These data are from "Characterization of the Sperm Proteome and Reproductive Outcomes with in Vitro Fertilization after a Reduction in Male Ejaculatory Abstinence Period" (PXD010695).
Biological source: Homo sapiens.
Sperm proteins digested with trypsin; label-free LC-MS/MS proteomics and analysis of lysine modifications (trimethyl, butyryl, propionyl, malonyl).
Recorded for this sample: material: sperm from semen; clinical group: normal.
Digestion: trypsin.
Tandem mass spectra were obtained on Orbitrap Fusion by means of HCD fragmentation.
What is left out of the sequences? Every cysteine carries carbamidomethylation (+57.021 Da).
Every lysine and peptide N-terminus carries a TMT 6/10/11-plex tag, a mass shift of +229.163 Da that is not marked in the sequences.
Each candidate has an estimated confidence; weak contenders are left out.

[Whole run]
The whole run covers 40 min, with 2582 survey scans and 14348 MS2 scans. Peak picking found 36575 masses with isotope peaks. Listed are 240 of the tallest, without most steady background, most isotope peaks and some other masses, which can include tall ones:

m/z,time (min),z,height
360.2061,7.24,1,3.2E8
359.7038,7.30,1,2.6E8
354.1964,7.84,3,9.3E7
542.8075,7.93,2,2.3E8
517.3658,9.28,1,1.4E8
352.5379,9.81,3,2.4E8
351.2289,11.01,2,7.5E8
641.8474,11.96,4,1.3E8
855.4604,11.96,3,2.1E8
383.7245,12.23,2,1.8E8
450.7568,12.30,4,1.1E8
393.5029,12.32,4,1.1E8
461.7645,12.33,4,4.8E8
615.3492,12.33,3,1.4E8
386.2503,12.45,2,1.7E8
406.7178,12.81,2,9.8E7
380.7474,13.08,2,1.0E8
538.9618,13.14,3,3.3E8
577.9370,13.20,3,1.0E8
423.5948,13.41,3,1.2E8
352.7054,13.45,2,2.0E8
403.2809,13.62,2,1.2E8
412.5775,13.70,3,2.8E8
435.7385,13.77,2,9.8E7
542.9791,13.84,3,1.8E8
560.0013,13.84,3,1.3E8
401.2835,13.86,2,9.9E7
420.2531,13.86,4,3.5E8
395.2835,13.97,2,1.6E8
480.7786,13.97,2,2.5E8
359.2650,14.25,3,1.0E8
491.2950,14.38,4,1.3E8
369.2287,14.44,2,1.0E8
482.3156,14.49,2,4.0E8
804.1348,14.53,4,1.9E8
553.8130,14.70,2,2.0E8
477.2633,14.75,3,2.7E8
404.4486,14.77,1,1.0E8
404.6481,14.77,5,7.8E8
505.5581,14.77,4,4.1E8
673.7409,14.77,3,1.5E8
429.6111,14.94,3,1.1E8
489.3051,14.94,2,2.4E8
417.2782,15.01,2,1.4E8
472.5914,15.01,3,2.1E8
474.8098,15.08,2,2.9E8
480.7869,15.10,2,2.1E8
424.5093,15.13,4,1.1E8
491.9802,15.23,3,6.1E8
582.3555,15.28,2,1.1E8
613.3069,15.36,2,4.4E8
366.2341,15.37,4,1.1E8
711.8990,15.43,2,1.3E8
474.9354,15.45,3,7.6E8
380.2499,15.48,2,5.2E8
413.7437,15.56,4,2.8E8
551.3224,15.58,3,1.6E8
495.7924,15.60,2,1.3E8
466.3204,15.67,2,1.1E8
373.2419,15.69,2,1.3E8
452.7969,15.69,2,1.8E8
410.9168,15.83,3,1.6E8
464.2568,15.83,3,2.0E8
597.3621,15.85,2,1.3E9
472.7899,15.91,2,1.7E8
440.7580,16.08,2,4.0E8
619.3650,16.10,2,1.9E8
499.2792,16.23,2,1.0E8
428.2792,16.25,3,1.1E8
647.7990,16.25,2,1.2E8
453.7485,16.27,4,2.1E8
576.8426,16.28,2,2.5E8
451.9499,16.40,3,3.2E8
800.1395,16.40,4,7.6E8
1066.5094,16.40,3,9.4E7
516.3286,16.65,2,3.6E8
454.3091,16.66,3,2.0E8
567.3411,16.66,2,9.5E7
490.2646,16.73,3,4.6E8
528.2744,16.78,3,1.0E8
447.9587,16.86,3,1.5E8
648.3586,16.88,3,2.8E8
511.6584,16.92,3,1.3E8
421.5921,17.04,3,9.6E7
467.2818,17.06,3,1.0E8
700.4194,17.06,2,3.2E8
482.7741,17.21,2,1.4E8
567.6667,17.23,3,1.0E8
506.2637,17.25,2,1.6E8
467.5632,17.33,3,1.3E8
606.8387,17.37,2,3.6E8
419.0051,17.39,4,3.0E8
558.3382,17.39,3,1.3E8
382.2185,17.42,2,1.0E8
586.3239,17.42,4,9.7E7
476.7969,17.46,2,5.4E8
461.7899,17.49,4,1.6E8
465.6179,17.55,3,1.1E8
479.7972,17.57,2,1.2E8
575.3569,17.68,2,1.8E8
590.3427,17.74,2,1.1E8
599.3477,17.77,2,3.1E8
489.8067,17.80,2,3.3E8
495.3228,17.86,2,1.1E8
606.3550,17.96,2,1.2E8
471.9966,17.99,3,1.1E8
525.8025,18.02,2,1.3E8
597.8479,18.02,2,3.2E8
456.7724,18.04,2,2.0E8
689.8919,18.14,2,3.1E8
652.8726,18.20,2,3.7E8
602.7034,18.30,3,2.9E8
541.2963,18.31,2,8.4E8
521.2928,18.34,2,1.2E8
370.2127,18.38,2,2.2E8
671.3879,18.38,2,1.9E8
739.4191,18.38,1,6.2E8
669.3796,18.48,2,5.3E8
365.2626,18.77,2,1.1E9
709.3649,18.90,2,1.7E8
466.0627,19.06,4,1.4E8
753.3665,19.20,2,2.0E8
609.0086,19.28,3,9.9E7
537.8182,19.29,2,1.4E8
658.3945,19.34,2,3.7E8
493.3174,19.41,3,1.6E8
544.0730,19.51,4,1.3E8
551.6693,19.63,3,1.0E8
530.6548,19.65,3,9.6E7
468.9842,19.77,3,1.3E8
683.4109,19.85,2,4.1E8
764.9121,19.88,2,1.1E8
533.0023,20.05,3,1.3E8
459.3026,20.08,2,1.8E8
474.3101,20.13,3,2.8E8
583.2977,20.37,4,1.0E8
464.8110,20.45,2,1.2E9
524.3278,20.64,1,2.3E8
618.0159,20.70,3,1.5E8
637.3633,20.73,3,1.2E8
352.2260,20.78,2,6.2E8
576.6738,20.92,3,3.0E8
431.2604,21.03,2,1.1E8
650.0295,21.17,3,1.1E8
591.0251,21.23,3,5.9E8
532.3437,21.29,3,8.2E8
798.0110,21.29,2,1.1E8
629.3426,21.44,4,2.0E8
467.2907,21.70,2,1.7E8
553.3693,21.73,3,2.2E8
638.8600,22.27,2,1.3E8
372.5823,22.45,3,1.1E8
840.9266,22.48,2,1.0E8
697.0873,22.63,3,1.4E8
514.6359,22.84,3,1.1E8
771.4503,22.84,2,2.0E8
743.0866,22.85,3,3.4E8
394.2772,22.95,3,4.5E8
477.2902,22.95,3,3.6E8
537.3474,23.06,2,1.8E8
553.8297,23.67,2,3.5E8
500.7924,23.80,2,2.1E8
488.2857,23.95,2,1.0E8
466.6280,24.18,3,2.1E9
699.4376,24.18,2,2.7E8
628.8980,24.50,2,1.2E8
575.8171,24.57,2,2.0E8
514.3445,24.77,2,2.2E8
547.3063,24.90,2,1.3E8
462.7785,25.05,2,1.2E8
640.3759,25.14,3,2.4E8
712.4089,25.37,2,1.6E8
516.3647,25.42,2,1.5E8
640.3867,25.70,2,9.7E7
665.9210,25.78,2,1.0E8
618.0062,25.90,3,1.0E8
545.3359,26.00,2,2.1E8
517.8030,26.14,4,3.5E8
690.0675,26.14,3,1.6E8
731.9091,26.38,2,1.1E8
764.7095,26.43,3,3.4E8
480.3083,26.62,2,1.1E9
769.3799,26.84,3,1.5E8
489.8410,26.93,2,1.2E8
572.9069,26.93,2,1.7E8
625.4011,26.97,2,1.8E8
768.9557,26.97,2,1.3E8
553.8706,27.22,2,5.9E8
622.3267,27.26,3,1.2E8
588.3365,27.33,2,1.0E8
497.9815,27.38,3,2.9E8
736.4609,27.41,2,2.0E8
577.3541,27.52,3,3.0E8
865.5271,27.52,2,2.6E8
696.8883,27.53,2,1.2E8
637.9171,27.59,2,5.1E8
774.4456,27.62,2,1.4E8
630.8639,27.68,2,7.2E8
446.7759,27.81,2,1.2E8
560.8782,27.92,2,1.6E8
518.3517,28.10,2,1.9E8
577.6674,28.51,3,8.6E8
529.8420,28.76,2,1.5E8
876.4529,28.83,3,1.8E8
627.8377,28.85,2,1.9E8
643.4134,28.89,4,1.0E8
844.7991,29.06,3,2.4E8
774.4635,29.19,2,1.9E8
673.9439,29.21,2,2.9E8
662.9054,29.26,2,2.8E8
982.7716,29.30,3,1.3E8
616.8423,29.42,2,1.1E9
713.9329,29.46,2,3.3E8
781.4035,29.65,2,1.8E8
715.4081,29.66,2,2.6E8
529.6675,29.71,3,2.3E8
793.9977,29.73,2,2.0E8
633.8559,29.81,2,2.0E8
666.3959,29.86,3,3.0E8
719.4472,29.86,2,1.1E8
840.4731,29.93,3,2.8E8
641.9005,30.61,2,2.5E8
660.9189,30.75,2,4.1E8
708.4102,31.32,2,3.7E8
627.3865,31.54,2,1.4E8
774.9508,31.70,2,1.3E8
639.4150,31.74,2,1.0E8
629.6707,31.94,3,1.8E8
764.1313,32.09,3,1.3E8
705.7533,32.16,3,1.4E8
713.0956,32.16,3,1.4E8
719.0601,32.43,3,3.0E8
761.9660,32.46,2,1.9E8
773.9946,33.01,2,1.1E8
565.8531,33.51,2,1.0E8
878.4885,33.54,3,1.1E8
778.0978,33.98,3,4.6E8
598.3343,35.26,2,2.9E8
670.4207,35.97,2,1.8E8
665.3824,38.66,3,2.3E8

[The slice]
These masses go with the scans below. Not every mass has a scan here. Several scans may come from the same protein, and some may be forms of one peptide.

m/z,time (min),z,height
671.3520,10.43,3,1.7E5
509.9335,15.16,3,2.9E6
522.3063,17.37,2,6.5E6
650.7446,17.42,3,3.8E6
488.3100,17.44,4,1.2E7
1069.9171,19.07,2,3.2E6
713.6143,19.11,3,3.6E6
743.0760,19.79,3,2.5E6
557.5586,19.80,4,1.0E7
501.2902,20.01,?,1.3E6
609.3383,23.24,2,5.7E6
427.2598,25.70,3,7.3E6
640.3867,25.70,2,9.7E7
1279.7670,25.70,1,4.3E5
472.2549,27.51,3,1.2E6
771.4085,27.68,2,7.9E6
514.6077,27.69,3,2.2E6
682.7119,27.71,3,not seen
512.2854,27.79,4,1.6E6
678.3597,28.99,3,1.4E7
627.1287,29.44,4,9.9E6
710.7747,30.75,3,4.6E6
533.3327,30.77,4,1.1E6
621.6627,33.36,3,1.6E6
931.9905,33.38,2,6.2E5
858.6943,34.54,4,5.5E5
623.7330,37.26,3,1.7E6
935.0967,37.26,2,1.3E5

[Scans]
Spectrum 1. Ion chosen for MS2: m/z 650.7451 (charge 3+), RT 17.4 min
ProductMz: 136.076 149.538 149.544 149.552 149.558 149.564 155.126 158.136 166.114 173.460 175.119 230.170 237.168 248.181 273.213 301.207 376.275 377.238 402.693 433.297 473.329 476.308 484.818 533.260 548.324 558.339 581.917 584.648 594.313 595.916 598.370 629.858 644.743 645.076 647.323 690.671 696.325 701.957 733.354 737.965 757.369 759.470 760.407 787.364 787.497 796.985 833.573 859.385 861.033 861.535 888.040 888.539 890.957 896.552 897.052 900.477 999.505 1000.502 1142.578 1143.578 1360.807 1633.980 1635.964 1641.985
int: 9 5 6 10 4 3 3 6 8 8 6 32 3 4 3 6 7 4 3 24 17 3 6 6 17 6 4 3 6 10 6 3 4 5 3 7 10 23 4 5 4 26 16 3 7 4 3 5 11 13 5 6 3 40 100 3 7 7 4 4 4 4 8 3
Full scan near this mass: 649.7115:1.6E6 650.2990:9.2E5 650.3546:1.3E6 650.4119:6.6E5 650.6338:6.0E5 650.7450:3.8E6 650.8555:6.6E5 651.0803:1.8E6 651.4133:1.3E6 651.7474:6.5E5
Peptide call: FVKKPDDGK (99%)
From: Lactoylglutathione lyase (GLO1, Q04760)
Matched peaks: 230.170 is cleaved tag | 759.470 is b7 2+ | 433.297 is y2 | 701.957 is b6 2+ | 548.324 is y3 | 760.407 is y5 | 595.916 is b4 2+ | 376.275 is y1 | 787.497 is y8 2+ | 645.076 is parent-NH3 3+ | 737.965 is y7 2+ | 377.238 is b1 | 644.743 is parent-H2O 3+ | 476.308 is b2 | 833.573 is b3

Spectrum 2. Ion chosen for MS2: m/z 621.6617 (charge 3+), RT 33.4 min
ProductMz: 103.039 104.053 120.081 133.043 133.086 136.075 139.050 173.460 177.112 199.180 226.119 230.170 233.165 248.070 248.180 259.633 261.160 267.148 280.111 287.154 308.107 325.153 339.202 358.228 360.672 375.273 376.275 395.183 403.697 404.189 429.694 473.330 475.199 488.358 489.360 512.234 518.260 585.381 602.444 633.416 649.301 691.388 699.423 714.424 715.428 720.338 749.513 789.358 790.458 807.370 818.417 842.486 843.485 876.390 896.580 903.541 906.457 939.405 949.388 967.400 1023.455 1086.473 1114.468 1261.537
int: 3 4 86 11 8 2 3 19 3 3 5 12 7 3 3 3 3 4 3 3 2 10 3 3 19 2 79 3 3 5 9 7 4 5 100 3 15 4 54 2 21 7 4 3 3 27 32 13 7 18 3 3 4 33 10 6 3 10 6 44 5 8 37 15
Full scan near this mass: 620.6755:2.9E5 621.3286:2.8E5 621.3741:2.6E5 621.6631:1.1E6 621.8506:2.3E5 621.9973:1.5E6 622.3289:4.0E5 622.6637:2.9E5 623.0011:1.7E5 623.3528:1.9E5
Peptide call: QCMASCFFLLK (99%)
From: Intraflagellar transport protein 56 (IFT56, A0AVF1)
Matched peaks: 489.360 is y2 | 120.081 is imm F | 376.275 is y1 | 602.444 is y3 | 967.400 is b6 | 1114.468 is b7 | 749.513 is y4 | 720.338 is b4 | 649.301 is b3 | 807.370 is b5 | 1261.537 is b8 | 518.260 is b2 | 789.358 is b5-H2O | 230.170 is cleaved tag | 133.043 is imm C(cam) | 896.580 is y5 | 939.405 is a6 | 1086.473 is a7 | 233.165 is internal FL-CO | 949.388 is b6-H2O | 104.053 is imm M | 358.228 is b1 | 280.111 is internal CF-CO | 248.070 is internal SC | 261.160 is internal FL | 308.107 is internal CF

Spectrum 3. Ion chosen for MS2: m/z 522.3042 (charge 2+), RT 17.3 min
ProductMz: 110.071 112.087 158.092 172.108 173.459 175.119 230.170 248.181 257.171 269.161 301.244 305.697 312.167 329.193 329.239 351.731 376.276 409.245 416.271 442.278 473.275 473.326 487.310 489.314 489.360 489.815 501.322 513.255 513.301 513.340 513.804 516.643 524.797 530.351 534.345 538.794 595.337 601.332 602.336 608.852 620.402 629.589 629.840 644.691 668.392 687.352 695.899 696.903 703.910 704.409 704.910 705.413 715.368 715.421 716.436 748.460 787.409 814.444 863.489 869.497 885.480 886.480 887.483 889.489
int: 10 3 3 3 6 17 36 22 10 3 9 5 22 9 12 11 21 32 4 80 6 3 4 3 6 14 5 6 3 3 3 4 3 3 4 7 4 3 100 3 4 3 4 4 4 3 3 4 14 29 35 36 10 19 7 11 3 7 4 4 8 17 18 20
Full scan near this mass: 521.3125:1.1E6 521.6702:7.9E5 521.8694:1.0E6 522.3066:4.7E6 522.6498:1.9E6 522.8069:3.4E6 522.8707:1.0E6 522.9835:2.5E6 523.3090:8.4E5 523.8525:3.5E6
Peptide call: VSADLPGR (70%)
From: Piercer of microtubule wall 1 protein (PIERCE1, Q5BN46), if the peptide is right
Matched peaks: 602.336 is b4 | 442.278 is y4 | 230.170 is cleaved tag | 312.167 is y3-NH3 | 715.421 is b5 | 175.119 is y1 | 329.239 is b1 | 715.368 is y7 | 301.244 is a1 | 329.193 is y3 | 869.497 is b7 | 416.271 is b2 | 487.310 is b3 | 513.804 is parent-H2O 2+ iso1 | 158.092 is y1-NH3 | 112.087 is imm R-NH3 | 513.301 is parent-H2O 2+

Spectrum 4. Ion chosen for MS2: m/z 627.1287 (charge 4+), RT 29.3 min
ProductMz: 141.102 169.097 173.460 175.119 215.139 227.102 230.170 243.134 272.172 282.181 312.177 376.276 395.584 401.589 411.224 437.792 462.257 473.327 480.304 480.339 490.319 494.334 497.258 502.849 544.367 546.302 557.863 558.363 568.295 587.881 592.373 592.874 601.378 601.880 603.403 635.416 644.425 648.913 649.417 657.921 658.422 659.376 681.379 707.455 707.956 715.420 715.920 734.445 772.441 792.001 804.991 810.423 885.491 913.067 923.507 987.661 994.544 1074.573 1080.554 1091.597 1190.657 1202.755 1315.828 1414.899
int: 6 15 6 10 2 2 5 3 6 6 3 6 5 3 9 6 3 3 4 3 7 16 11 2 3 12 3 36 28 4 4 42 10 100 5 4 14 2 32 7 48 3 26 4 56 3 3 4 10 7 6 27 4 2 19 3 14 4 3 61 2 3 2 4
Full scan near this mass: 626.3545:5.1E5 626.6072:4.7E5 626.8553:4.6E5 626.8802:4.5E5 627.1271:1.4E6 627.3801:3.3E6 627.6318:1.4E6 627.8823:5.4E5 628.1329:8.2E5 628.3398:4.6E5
Peptide call: KISSIQSIVPALEIANAHR (99%)
From: 60 kDa heat shock protein, mitochondrial (HSPD1, P10809)
Matched peaks: 601.880 is b7 2+ | 1091.597 is y10 | 707.956 is b9 2+ | 658.422 is b8 2+ | 592.874 is b7-H2O 2+ | 558.363 is b6 2+ | 649.417 is b8-H2O 2+ | 568.295 is y5 | 810.423 is y7 | 681.379 is y6 | 923.507 is y8 | 494.334 is b5 2+ | 169.097 is internal PA | 994.544 is y9 | 546.302 is y10 2+ | 497.258 is y4 | 175.119 is y1 | 411.224 is internal PALE | 792.001 is b11 2+ | 141.102 is internal PA-CO | 282.181 is internal PAL | 437.792 is b4 2+ | 230.170 is cleaved tag | 1074.573 is y10-NH3 | 1414.899 is b9 | 312.177 is y2 | 243.134 is internal LE | 1202.755 is b7 | 462.257 is y8 2+ | 987.661 is b5 | 1190.657 is y11 | 1315.828 is b8 | 913.067 is b13 2+ | 215.139 is internal LE-CO

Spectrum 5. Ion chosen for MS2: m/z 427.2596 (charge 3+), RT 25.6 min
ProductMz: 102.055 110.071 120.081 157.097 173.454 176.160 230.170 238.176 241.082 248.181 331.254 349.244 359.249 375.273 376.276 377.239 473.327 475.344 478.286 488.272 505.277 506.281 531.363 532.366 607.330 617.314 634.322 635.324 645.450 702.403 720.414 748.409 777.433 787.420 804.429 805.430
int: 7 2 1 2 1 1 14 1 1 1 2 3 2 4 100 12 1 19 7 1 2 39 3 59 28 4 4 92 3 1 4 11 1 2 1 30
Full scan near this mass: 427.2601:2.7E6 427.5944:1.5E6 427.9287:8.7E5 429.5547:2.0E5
Peptide call: FEELGVK (99%)
From: Lactoylglutathione lyase (GLO1, Q04760)
Matched peaks: 376.276 is y1 | 635.324 is b3 | 532.366 is y3 | 506.281 is b2 | 805.430 is b5 | 607.330 is a3 | 475.344 is y2 | 230.170 is cleaved tag | 377.239 is b1 | 748.409 is b4 | 478.286 is a2 | 102.055 is imm E | 720.414 is a4 | 617.314 is b3-H2O | 349.244 is a1 | 645.450 is y4 | 787.420 is b5-H2O | 157.097 is internal GV | 359.249 is y1-NH3 | 120.081 is imm F | 238.176 is y2 2+ | 488.272 is b2-H2O | 777.433 is a5

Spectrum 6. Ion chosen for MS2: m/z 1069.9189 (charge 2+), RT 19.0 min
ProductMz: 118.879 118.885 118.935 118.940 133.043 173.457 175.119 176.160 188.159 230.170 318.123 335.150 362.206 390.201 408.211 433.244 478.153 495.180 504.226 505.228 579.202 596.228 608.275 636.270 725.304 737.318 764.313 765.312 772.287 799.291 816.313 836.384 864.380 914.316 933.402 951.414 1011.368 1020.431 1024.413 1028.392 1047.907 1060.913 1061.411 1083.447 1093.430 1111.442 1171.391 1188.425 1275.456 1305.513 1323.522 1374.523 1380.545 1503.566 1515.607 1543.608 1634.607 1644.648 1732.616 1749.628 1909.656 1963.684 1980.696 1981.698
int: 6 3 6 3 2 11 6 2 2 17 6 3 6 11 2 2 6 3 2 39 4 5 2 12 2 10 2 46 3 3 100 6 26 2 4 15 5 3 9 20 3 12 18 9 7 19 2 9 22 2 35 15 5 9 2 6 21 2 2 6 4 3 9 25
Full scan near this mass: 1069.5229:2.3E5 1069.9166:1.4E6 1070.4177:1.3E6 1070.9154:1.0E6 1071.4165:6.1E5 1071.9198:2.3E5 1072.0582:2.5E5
Peptide call: CDMEVSCPDGYTCCR (99%)
From: Progranulin (GRN, P28799)
Matched peaks: 816.313 is y6 | 765.312 is b4 | 505.228 is b2 | 1323.522 is b9 | 864.380 is b5 | 1275.456 is y10 | 1634.607 is y13 | 1028.392 is y8 | 1111.442 is b7 | 1061.411 is parent-NH3 2+ | 230.170 is cleaved tag | 1374.523 is y11 | 951.414 is b6 | 1060.913 is parent-H2O 2+ | 636.270 is b3 | 390.201 is b1 | 737.318 is a4 | 1083.447 is a7 | 1503.566 is y12 | 1188.425 is y9 | 1093.430 is b7-H2O | 318.123 is y2-NH3 | 836.384 is a5 | 478.153 is y3-NH3 | 1749.628 is y14 | 175.119 is y1 | 362.206 is a1 | 1543.608 is b11 | 596.228 is y4 | 1380.545 is b10 | 1011.368 is y8-NH3 | 933.402 is b6-H2O | 579.202 is y4-NH3 | 335.150 is y2 | 495.180 is y3 | 799.291 is y6-NH3 | 608.275 is a3 | 1515.607 is a11 | 914.316 is y7-NH3 | 1171.391 is y9-NH3 | 1732.616 is y14-NH3 | 1644.648 is b12 | 1305.513 is b9-H2O | 133.043 is imm C(cam)

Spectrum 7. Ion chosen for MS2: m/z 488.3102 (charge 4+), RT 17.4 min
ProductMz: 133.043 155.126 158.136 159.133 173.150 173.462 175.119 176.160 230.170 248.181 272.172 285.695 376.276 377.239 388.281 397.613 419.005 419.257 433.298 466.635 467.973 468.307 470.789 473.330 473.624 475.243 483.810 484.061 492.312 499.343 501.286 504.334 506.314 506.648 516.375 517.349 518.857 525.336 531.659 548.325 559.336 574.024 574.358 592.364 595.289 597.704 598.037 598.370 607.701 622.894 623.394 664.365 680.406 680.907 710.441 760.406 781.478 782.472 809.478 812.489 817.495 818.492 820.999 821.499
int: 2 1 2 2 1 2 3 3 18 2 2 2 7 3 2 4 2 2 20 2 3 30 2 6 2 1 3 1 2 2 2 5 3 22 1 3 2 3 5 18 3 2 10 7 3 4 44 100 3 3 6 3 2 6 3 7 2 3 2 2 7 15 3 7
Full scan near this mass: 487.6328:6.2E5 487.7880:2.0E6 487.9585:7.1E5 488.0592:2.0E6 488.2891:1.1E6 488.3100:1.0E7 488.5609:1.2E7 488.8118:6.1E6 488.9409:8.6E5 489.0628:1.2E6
The same neutral mass as scan 1, at another charge and at about the same time. The peaks in common include scan 1's b1, y1, y2, y3 and y5.
Peptide call: FVKKPDDGK (99%)
From: Lactoylglutathione lyase (GLO1, Q04760)
Matched peaks: 468.307 is b6 3+ | 506.648 is b7 3+ | 433.298 is y2 | 548.325 is y3 | 230.170 is cleaved tag | 760.406 is y5 | 376.276 is y1 | 397.613 is b4 3+ | 483.810 is parent-H2O 4+ | 525.336 is y8 3+ | 559.336 is y6 2+ | 377.239 is b1 | 492.312 is y7 3+ | 484.061 is parent-H2O 4+ iso1

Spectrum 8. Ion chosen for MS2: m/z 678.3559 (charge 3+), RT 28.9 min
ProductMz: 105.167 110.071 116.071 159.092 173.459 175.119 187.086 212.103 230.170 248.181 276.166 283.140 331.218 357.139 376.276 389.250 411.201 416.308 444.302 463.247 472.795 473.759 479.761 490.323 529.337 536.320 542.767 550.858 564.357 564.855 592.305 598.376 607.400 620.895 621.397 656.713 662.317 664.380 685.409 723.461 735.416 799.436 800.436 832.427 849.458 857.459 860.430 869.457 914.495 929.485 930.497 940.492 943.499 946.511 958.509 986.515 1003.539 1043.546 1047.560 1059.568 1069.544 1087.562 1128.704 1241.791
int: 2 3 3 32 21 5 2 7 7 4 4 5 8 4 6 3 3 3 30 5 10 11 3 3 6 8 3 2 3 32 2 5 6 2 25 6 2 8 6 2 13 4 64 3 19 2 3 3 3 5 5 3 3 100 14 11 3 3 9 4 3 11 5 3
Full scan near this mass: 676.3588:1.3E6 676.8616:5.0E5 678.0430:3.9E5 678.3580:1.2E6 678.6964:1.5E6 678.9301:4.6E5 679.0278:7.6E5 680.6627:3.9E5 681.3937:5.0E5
Peptide call: TLPGSDWTPNAQFITR (90%)
From: Methionine--tRNA ligase, cytoplasmic (MARS1, P56192)
Matched peaks: 946.511 is y8 | 800.436 is b6 | 159.092 is imm W | 444.302 is b2 | 849.458 is y7 | 735.416 is y6 | 986.515 is b7 | 1087.562 is b8 | 473.759 is y8 2+ | 1047.560 is y9 | 536.320 is y4 | 664.380 is y5 | 331.218 is b1 | 212.103 is internal PN | 230.170 is cleaved tag | 685.409 is b5 | 598.376 is b4 | 175.119 is y1 | 283.140 is internal PNA | 929.485 is y8-NH3 | 357.139 is internal PGSD | 1059.568 is a8 | 276.166 is y2 | 389.250 is y3 | 832.427 is y7-NH3 | 1069.544 is b8-H2O | 416.308 is a2 | 411.201 is internal PNAQ

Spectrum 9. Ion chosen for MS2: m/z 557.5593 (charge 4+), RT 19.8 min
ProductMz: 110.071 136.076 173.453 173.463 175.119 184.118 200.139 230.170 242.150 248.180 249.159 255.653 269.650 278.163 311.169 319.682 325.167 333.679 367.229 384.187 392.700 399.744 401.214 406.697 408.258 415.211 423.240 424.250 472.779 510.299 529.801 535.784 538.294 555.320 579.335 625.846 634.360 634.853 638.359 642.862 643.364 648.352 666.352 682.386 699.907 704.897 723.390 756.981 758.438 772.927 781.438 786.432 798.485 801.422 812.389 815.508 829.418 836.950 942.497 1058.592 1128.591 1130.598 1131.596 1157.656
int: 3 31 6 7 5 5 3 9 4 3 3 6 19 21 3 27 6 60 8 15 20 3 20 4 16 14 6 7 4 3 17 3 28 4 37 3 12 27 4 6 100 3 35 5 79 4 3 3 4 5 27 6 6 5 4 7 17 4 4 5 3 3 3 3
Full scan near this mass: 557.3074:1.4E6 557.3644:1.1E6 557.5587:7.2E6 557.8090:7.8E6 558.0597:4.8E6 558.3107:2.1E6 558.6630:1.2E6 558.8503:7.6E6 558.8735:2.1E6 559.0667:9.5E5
Peptide call: HGNQYIQVNEPWKR (99%)
From: Methionine--tRNA ligase, cytoplasmic (MARS1, P56192)
Matched peaks: 643.364 is y8 2+ | 699.907 is y9 2+ | 333.679 is b4 2+ | 579.335 is y7 2+ | 666.352 is b4 | 136.076 is imm Y | 538.294 is b3 | 634.853 is y8-NH3 2+ | 781.438 is y10 2+ | 269.650 is b3 2+ | 529.801 is y6 2+ | 829.418 is b5 | 408.258 is y4 2+ | 415.211 is b5 2+ | 634.360 is y8-H2O 2+ | 230.170 is cleaved tag | 367.229 is b1 | 424.250 is b2 | 815.508 is y4 | 325.167 is b4-NH3 2+ | 798.485 is y4-NH3 | 423.240 is y11 4+ | 801.422 is a5 | 175.119 is y1 | 1058.592 is y6 | 772.927 is y10-NH3 2+ | 184.118 is b1 2+ | 406.697 is b5-NH3 2+ | 812.389 is b5-NH3 | 638.359 is a4 | 836.950 is y11-NH3 2+ | 242.150 is internal IQ | 472.779 is y5 2+ | 942.497 is b6 | 110.071 is imm H | 1157.656 is y7 | 399.744 is y4-NH3 2+ | 535.784 is b7 2+ | 510.299 is a3

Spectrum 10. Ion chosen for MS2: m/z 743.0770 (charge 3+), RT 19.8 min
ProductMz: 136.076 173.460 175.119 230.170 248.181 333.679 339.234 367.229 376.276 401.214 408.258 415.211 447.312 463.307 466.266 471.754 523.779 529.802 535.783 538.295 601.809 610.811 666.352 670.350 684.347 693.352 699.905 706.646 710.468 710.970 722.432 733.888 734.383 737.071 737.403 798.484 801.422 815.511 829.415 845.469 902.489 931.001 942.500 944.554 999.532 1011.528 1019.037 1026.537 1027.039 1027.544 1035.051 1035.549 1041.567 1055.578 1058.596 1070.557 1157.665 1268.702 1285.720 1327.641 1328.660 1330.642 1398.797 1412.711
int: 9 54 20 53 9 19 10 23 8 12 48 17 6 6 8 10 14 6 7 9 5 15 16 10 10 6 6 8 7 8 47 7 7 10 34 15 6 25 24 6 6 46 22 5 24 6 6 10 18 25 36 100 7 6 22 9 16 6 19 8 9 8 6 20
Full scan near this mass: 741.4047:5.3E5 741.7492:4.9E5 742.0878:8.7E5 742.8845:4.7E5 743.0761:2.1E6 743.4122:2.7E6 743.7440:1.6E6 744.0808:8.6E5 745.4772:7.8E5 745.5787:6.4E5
Same neutral mass as scan 9, in a different charge state and at about the same time. Shared peaks include that scan's b7 2+, y1, y4, y4 2+, y6, y6 2+, y7 and y9 2+.
Peptide call: HGNQYIQVNEPWKR (99%)
From: Methionine--tRNA ligase, cytoplasmic (MARS1, P56192)
Matched peaks: 230.170 is cleaved tag | 408.258 is y4 2+ | 931.001 is y13 2+ | 737.403 is parent-NH3 3+ | 815.511 is y4 | 829.415 is b5 | 367.229 is b1 | 942.500 is b6 | 1058.596 is y6 | 175.119 is y1 | 1412.711 is b10 | 1285.720 is y8 | 333.679 is b4 2+ | 415.211 is b5 2+ | 666.352 is b4 | 1157.665 is y7 | 798.484 is y4-NH3 | 339.234 is a1 | 471.754 is b6 2+ | 737.071 is parent-H2O 3+ | 538.295 is b3 | 136.076 is imm Y | 1070.557 is b7 | 1041.567 is y6-NH3 | 535.783 is b7 2+ | 1398.797 is y9 | 902.489 is y12 2+ | 529.802 is y6 2+ | 845.469 is y11 2+ | 1268.702 is y8-NH3 | 699.905 is y9 2+ | 801.422 is a5 | 944.554 is y5

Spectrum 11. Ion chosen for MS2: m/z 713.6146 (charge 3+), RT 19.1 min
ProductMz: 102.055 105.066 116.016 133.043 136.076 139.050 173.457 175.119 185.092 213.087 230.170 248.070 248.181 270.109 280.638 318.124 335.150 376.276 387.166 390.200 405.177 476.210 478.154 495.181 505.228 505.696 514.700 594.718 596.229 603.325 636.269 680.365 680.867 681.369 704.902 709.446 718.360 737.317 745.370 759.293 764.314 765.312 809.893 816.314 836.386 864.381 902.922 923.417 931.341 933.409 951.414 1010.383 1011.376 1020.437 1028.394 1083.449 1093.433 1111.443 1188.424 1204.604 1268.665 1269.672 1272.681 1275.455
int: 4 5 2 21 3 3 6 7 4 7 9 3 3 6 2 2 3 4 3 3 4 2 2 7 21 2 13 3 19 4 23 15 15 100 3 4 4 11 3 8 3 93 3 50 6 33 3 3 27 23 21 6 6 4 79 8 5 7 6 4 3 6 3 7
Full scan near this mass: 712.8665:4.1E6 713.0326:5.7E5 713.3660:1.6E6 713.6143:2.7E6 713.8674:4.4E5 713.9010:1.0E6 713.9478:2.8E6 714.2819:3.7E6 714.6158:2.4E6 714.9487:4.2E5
The same neutral mass as scan 6, at another charge and at about the same time. Recurring here: scan 6's y1, y2, y3, y4, y6, y8, y9 and y10.
Peptide call: CDMEVSCPDGYTCCR (99%)
From: Progranulin (GRN, P28799)
Matched peaks: 765.312 is b4 | 1028.394 is y8 | 816.314 is y6 | 864.381 is b5 | 931.341 is y7 | 933.409 is b6-H2O | 636.269 is b3 | 133.043 is imm C(cam) | 951.414 is b6 | 505.228 is b2 | 596.229 is y4 | 514.700 is y8 2+ | 737.317 is a4 | 230.170 is cleaved tag | 1083.449 is a7 | 759.293 is y5 | 213.087 is internal PD | 1111.443 is b7 | 495.181 is y3 | 1275.455 is y10 | 175.119 is y1 | 836.386 is a5 | 1011.376 is y8-NH3 | 1010.383 is y8-H2O | 1188.424 is y9 | 270.109 is internal PDG | 1093.433 is b7-H2O | 185.092 is internal PD-CO | 102.055 is imm E | 335.150 is y2 | 923.417 is a6 | 594.718 is y9 2+ | 390.200 is b1 | 248.070 is internal SC | 136.076 is imm Y | 318.124 is y2-NH3 | 478.154 is y3-NH3 | 505.696 is y8-H2O 2+

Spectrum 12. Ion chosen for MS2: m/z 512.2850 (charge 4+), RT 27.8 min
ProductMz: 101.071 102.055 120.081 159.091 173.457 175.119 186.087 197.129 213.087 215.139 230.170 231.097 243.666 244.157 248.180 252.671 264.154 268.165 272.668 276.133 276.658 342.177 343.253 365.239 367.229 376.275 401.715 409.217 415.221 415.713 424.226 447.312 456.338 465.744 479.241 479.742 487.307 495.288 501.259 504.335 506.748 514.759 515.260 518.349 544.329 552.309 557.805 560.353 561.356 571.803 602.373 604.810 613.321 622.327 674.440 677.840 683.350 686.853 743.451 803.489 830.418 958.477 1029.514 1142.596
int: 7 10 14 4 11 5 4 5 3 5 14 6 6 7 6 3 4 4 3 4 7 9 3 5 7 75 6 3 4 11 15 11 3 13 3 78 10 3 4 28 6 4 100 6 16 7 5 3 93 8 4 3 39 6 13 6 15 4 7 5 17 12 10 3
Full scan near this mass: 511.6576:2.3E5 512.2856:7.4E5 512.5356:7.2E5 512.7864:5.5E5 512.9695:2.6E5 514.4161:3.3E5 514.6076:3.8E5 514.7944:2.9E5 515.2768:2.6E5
Peptide call: HQGMFQALTEIGQK (99%)
From: Solute carrier family 25 member 35 (SLC25A35, Q3KQZ1)
Matched peaks: 515.260 is b7 2+ | 561.356 is y3 | 479.742 is b6 2+ | 376.275 is y1 | 613.321 is b9-H2O 2+ | 504.335 is y2 | 830.418 is b5 | 544.329 is y3-NH3 | 683.350 is b4 | 120.081 is imm F | 230.170 is cleaved tag | 674.440 is y4 | 958.477 is b6 | 415.713 is b5 2+ | 102.055 is imm E | 487.307 is y2-NH3 | 1029.514 is b7 | 342.177 is b4 2+ | 571.803 is b8 2+ | 367.229 is b1 | 276.658 is b3 2+ | 101.071 is imm Q | 244.157 is y2-NH3 2+ | 552.309 is b3 | 231.097 is internal TE | 622.327 is b9 2+ | 677.840 is b10-H2O 2+ | 506.748 is b7-NH3 2+ | 197.129 is internal LT-H2O | 803.489 is y5 | 215.139 is internal LT | 415.221 is internal ALTE | 686.853 is b10 2+ | 276.133 is internal FQ | 186.087 is internal QG | 272.668 is y3-NH3 2+ | 252.671 is y2 2+ | 1142.596 is b8 | 495.288 is b2 | 213.087 is internal TE-H2O

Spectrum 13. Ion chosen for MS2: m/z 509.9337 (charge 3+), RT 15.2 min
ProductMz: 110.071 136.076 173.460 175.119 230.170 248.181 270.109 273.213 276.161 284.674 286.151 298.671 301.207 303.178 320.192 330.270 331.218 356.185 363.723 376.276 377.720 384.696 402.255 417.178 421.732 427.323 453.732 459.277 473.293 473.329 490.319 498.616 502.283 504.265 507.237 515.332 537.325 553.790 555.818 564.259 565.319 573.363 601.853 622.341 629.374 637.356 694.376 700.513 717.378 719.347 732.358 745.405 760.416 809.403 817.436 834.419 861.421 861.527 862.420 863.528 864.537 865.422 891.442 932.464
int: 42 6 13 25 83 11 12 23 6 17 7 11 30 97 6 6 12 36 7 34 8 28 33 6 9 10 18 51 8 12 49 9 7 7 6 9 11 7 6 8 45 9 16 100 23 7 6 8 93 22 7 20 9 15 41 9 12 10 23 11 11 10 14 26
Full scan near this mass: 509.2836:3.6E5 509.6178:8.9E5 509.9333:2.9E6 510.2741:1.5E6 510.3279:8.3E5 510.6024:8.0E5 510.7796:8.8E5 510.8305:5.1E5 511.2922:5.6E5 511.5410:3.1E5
Peptide call: TQHN(+0.98)GMNNIIR (99%)
From: E3 ubiquitin-protein ligase HUWE1 (HUWE1, Q7Z6Z7)
Matched peaks: 230.170 is cleaved tag | 459.277 is b2 | 110.071 is imm H | 817.436 is y7 | 356.185 is b4 2+ | 384.696 is b5 2+ | 932.464 is y8 | 175.119 is y1 | 629.374 is y5 | 331.218 is b1 | 298.671 is b3 2+ | 760.416 is y6 | 515.332 is y4 | 564.259 is b8 2+ | 504.265 is parent-NH3 3+ | 507.237 is b7 2+

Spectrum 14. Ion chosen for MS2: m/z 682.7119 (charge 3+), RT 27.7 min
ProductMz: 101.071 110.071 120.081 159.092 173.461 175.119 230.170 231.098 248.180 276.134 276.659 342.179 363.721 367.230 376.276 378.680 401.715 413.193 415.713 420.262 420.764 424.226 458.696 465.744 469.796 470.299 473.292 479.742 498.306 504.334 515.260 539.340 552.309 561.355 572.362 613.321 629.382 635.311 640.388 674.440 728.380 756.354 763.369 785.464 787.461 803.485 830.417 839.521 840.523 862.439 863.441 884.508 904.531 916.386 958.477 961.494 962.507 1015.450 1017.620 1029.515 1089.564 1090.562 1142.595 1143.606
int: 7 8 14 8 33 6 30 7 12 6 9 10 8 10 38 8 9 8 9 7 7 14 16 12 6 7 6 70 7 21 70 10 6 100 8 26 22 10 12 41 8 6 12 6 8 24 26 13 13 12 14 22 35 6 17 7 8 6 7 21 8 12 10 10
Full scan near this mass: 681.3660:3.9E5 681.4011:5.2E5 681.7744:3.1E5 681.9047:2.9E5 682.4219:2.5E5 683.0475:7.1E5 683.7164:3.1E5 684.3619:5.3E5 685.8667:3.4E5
Same neutral mass as scan 12, at another charge and at about the same time. Recurring here: scan 12's b7, b7 2+, b8, y1, y2, y3, y4 and y5.
Peptide call: HQGMFQALTEIGQK (99%)
From: Solute carrier family 25 member 35 (SLC25A35, Q3KQZ1)
Matched peaks: 561.355 is y3 | 515.260 is b7 2+ | 479.742 is b6 2+ | 674.440 is y4 | 376.276 is y1 | 904.531 is y6 | 230.170 is cleaved tag | 830.417 is b5 | 613.321 is b9-H2O 2+ | 803.485 is y5 | 504.334 is y2 | 1029.515 is b7 | 958.477 is b6 | 120.081 is imm F | 1143.606 is b8 iso1 | 367.230 is b1 | 342.179 is b4 2+ | 1142.595 is b8 | 415.713 is b5 2+ | 276.659 is b3 2+ | 110.071 is imm H | 231.098 is internal TE | 101.071 is imm Q | 1017.620 is y7 | 552.309 is b3 | 276.134 is internal FQ

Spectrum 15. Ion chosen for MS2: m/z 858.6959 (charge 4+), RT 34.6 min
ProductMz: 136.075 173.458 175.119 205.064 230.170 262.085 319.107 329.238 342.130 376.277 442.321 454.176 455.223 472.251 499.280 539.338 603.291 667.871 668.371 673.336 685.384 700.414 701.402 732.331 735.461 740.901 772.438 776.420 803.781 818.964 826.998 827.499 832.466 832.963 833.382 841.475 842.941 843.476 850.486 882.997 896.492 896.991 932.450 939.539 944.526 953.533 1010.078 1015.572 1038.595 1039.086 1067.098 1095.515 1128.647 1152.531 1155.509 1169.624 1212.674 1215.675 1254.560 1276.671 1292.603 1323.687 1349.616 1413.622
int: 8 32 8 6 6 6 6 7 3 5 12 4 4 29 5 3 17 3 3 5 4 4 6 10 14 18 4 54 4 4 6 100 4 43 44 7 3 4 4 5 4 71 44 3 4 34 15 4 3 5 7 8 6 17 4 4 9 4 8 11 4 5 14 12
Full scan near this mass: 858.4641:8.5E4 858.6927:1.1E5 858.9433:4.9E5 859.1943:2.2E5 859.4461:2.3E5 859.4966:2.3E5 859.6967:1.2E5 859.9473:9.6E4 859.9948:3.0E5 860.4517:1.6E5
Peptide call: LAASEAATAISHQAIQILGGM(+15.99)GYVTEMPAER (99%)
From: Short-chain specific acyl-CoA dehydrogenase, mitochondrial (ACADS, P16219)
Matched peaks: 896.991 is b16 2+ | 776.420 is b14 2+ | 833.382 is y7 | 932.450 is y8 | 832.963 is b15 2+ | 953.533 is b17 2+ | 472.251 is y4 | 740.901 is b13 2+ | 1152.531 is y10 | 603.291 is y5 | 1010.078 is b18 2+ | 1349.616 is y13-CH4SO | 1413.622 is y13 | 732.331 is y6 | 136.075 is imm Y | 175.119 is y1 | 1095.515 is y9 | 1067.098 is b20 2+ | 701.402 is b5 | 262.085 is internal GGM(+15.99) | 1128.647 is b10 | 230.170 is cleaved tag | 205.064 is internal GM(+15.99) | 319.107 is internal GGM(+15.99)G | 455.223 is y4-NH3 | 1215.675 is b11 | 843.476 is b7 | 944.526 is b8 | 772.438 is b6 | 668.371 is b12-H2O 2+ iso1 | 667.871 is b12-H2O 2+ | 1038.595 is b19 2+

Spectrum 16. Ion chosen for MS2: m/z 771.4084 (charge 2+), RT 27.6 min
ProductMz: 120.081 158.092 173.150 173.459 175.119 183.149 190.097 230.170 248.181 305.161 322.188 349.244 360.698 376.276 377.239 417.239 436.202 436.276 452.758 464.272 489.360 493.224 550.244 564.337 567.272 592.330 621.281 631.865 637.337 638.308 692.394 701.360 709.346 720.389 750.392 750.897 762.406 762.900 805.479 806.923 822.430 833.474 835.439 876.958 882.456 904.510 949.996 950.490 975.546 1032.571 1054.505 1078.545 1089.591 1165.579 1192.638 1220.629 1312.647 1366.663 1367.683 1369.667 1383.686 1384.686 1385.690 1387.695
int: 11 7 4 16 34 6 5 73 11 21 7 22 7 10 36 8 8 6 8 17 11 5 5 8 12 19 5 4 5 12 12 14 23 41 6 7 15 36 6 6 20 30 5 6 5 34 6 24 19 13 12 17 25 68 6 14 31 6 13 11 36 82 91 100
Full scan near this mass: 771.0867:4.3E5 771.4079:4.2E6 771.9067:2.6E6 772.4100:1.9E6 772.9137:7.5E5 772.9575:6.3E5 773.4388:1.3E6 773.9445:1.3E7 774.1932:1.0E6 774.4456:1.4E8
Peptide call: FSQQLAAGGMFR (99%)
From: Piercer of microtubule wall 1 protein (PIERCE1, Q5BN46)
Matched peaks: 230.170 is cleaved tag | 1165.579 is y11 | 720.389 is b4 | 762.900 is parent-NH3 2+ | 377.239 is b1 | 904.510 is b6 | 175.119 is y1 | 833.474 is b5 | 1089.591 is b9 | 950.490 is y9 | 709.346 is y7 | 349.244 is a1 | 305.161 is y2-NH3 | 822.430 is y8 | 975.546 is b7 | 592.330 is b3 | 1078.545 is y10 | 464.272 is b2 | 762.406 is parent-H2O 2+ | 1220.629 is b10 | 1032.571 is b8 | 638.308 is y6 | 567.272 is y5 | 692.394 is a4 | 120.081 is imm F | 436.202 is y3-NH3 | 564.337 is a3 | 158.092 is y1-NH3 | 322.188 is y2 | 436.276 is a2 | 805.479 is a5 | 1192.638 is a10 | 550.244 is y5-NH3 | 621.281 is y6-NH3 | 493.224 is y4-NH3

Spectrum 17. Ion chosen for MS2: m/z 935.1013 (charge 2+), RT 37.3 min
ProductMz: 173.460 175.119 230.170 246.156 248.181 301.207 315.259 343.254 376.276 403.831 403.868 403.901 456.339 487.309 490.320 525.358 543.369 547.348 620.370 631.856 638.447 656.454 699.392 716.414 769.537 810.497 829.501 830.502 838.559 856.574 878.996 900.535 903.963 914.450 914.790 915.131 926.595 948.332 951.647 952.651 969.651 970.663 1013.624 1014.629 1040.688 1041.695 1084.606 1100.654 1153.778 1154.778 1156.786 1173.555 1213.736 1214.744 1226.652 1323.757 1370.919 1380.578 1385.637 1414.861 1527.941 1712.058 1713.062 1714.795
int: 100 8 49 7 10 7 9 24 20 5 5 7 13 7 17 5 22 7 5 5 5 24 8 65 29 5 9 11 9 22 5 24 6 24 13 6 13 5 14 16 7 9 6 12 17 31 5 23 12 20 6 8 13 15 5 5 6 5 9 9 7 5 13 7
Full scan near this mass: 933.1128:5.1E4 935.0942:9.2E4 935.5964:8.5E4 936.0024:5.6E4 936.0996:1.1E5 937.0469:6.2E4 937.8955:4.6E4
Peptide call: LLSLISIALPENK (90%)
From: E3 ubiquitin-protein ligase HUWE1 (HUWE1, Q7Z6Z7)
Matched peaks: 716.414 is y4 | 230.170 is cleaved tag | 769.537 is b5 | 343.254 is b1 | 656.454 is b4 | 900.535 is y6 | 1100.654 is y8 | 543.369 is b3 | 856.574 is b6 | 376.276 is y1 | 1040.688 is b8 | 490.320 is y2 | 952.651 is b7-H2O iso1 | 1214.744 is y9 iso1 | 951.647 is b7-H2O | 456.339 is b2 | 1213.736 is y9 | 1153.778 is b9 | 838.559 is b6-H2O | 315.259 is a1 | 829.501 is y5 | 699.392 is y4-NH3 | 969.651 is b7 | 1013.624 is y7 | 525.358 is b3-H2O | 638.447 is b4-H2O

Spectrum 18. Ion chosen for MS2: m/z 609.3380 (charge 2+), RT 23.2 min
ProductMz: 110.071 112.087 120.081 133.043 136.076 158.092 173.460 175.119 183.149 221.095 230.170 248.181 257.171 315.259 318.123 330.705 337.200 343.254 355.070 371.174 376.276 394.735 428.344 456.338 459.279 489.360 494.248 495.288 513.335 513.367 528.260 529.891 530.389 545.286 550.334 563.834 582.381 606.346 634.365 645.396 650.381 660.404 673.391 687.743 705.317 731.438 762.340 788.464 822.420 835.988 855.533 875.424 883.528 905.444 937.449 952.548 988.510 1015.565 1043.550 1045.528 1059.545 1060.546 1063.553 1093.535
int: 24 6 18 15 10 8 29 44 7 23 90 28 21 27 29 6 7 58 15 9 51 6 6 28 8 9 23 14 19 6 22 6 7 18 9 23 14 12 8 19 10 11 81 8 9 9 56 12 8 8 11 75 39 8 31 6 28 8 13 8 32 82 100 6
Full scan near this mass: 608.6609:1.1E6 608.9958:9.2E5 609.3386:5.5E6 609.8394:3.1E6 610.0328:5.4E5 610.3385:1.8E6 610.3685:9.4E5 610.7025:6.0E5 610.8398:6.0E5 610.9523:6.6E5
Peptide call: LIGCPLCR (99%)
From: Glypican-2 (GPC2, Q8N158)
Matched peaks: 230.170 is cleaved tag | 673.391 is b4 | 875.424 is y7 | 343.254 is b1 | 762.340 is y6 | 175.119 is y1 | 883.528 is b6 | 318.123 is y2-NH3 | 456.338 is b2 | 315.259 is a1 | 528.260 is y4-NH3 | 645.396 is a4 | 545.286 is y4 | 133.043 is imm C(cam) | 1043.550 is b7 | 855.533 is a6 | 705.317 is y5 | 371.174 is internal CPL | 158.092 is y1-NH3 | 1015.565 is a7 | 112.087 is imm R-NH3 | 428.344 is a2

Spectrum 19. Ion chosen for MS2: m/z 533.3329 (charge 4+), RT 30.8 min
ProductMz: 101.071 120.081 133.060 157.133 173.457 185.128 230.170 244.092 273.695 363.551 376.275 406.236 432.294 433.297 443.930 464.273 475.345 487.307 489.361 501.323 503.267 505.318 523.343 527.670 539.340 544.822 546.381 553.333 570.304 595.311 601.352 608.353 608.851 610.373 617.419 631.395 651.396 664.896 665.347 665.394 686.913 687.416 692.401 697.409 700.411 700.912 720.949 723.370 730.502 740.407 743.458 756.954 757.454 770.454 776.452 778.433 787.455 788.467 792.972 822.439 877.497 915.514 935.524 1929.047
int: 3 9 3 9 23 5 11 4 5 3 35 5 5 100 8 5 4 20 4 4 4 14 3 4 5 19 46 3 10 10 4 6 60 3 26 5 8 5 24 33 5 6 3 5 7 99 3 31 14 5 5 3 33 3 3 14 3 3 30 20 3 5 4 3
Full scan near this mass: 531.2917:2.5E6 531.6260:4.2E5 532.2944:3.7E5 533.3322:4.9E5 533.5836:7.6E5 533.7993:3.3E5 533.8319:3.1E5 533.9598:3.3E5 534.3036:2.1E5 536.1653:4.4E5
Peptide call: EGSLKDQLALAIGK (99%)
From: Elongation factor Ts, mitochondrial (TSFM, P43897)
Matched peaks: 433.297 is y2 | 700.912 is b9 2+ | 608.851 is b7 2+ | 546.381 is y3 | 376.275 is y1 | 665.394 is b8 2+ | 757.454 is b10 2+ | 792.972 is b11 2+ | 617.419 is y4 | 487.307 is b5 2+ | 544.822 is b6 2+ | 730.502 is y5 | 230.170 is cleaved tag | 157.133 is internal LA-CO | 185.128 is internal LA | 273.695 is y3 2+ | 601.352 is internal KDQ | 244.092 is internal DQ | 503.267 is b3 | 101.071 is imm Q | 692.401 is b9-NH3 2+
Looks chimeric with: SFMQVLCEK/3 at m/z 533.96, with 464.273 is b2 | 505.318 is y2 | 595.311 is b3 | 665.347 is y3 | 723.370 is b4 | 778.433 is y4 | 822.439 is b5 | 877.497 is y5 | 935.524 is b6

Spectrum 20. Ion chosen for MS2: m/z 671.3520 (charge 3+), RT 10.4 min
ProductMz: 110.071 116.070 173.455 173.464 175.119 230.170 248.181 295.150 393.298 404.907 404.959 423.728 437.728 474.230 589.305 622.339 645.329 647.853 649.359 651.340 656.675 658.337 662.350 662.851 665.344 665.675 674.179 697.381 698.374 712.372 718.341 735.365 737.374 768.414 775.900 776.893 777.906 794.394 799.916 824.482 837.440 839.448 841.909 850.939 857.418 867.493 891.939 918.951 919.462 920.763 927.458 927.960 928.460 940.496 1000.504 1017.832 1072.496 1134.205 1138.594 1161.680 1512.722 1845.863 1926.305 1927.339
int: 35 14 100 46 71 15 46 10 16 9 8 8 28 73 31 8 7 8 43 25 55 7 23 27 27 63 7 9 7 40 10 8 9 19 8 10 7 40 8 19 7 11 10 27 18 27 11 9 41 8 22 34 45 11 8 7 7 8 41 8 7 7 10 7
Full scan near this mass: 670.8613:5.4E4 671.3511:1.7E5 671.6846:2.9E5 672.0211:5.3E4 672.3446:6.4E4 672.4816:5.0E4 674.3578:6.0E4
Peptide call: TEEERPTTAAGTNLHR (99%)
From: Glypican-2 (GPC2, Q8N158)
Matched peaks: 175.119 is y1 | 665.675 is parent-NH3 3+ | 1138.594 is y11 | 919.462 is b15 2+ | 794.394 is b13 2+ | 712.372 is y13 2+ | 110.071 is imm H | 589.305 is b3 | 437.728 is b5 2+ | 850.939 is b14 2+ | 665.344 is parent-H2O 3+ | 768.414 is y7 | 857.418 is b5-NH3 | 230.170 is cleaved tag | 839.448 is y8 | 940.496 is y9 | 718.341 is b4 | 295.150 is y2-NH3 | 776.893 is y14 2+ | 737.374 is b12 2+ | 697.381 is y6 | 622.339 is y5-H2O | 647.853 is y12 2+ | 658.337 is b10 2+

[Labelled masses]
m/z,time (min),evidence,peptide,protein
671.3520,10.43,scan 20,TEEERPTTAAGTNLHR,GPC2
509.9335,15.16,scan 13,TQHN(+0.98)GMNNIIR,HUWE1
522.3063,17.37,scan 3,VSADLPGR (uncertain),"PIERCE1, if the peptide is right"
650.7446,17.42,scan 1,FVKKPDDGK,GLO1
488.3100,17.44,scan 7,FVKKPDDGK,GLO1
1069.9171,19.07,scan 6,CDMEVSCPDGYTCCR,GRN
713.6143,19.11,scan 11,CDMEVSCPDGYTCCR,GRN
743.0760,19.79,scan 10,HGNQYIQVNEPWKR,MARS1
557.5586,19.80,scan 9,HGNQYIQVNEPWKR,MARS1
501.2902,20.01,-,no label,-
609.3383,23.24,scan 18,LIGCPLCR,GPC2
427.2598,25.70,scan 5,FEELGVK,GLO1
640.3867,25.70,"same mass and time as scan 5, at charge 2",FEELGVK,GLO1
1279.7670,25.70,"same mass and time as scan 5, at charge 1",FEELGVK,GLO1
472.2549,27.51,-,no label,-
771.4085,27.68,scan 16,FSQQLAAGGMFR,PIERCE1
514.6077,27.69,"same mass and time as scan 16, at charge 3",FSQQLAAGGMFR,PIERCE1
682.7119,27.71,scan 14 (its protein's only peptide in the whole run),HQGMFQALTEIGQK,SLC25A35 (rests on one peptide)
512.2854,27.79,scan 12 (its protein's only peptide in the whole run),HQGMFQALTEIGQK,SLC25A35 (rests on one peptide)
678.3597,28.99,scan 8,TLPGSDWTPNAQFITR,MARS1
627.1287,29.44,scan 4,KISSIQSIVPALEIANAHR,HSPD1
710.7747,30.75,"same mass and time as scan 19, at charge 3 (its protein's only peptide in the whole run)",EGSLKDQLALAIGK,TSFM (rests on one peptide)
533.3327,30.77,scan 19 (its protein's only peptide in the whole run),EGSLKDQLALAIGK,TSFM (rests on one peptide)
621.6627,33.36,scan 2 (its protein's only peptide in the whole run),QCMASCFFLLK,IFT56 (rests on one peptide)
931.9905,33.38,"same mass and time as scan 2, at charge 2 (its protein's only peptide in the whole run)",QCMASCFFLLK,IFT56 (rests on one peptide)
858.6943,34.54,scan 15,LAASEAATAISHQAIQILGGM(+15.99)GYVTEMPAER,ACADS
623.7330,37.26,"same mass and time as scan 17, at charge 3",LLSLISIALPENK,HUWE1
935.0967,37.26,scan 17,LLSLISIALPENK,HUWE1

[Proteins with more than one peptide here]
- Scans 1, 5 and 7: 2 peptides of Lactoylglutathione lyase (GLO1, Q04760). These scans cover residues 142-157 of its 184 residues.
- Scans 8, 9 and 10: 2 peptides of Methionine--tRNA ligase, cytoplasmic (MARS1, P56192). These scans cover residues 468-483 and 714-727 of its 900 residues.
- Scans 13 and 17: 2 peptides of E3 ubiquitin-protein ligase HUWE1 (HUWE1, Q7Z6Z7). These scans cover residues 2204-2214 and 3456-3468 of its 4374 residues.
- Scans 18 and 20: 2 peptides of Glypican-2 (GPC2, Q8N158). These scans cover residues 257-264 and 374-389 of its 579 residues.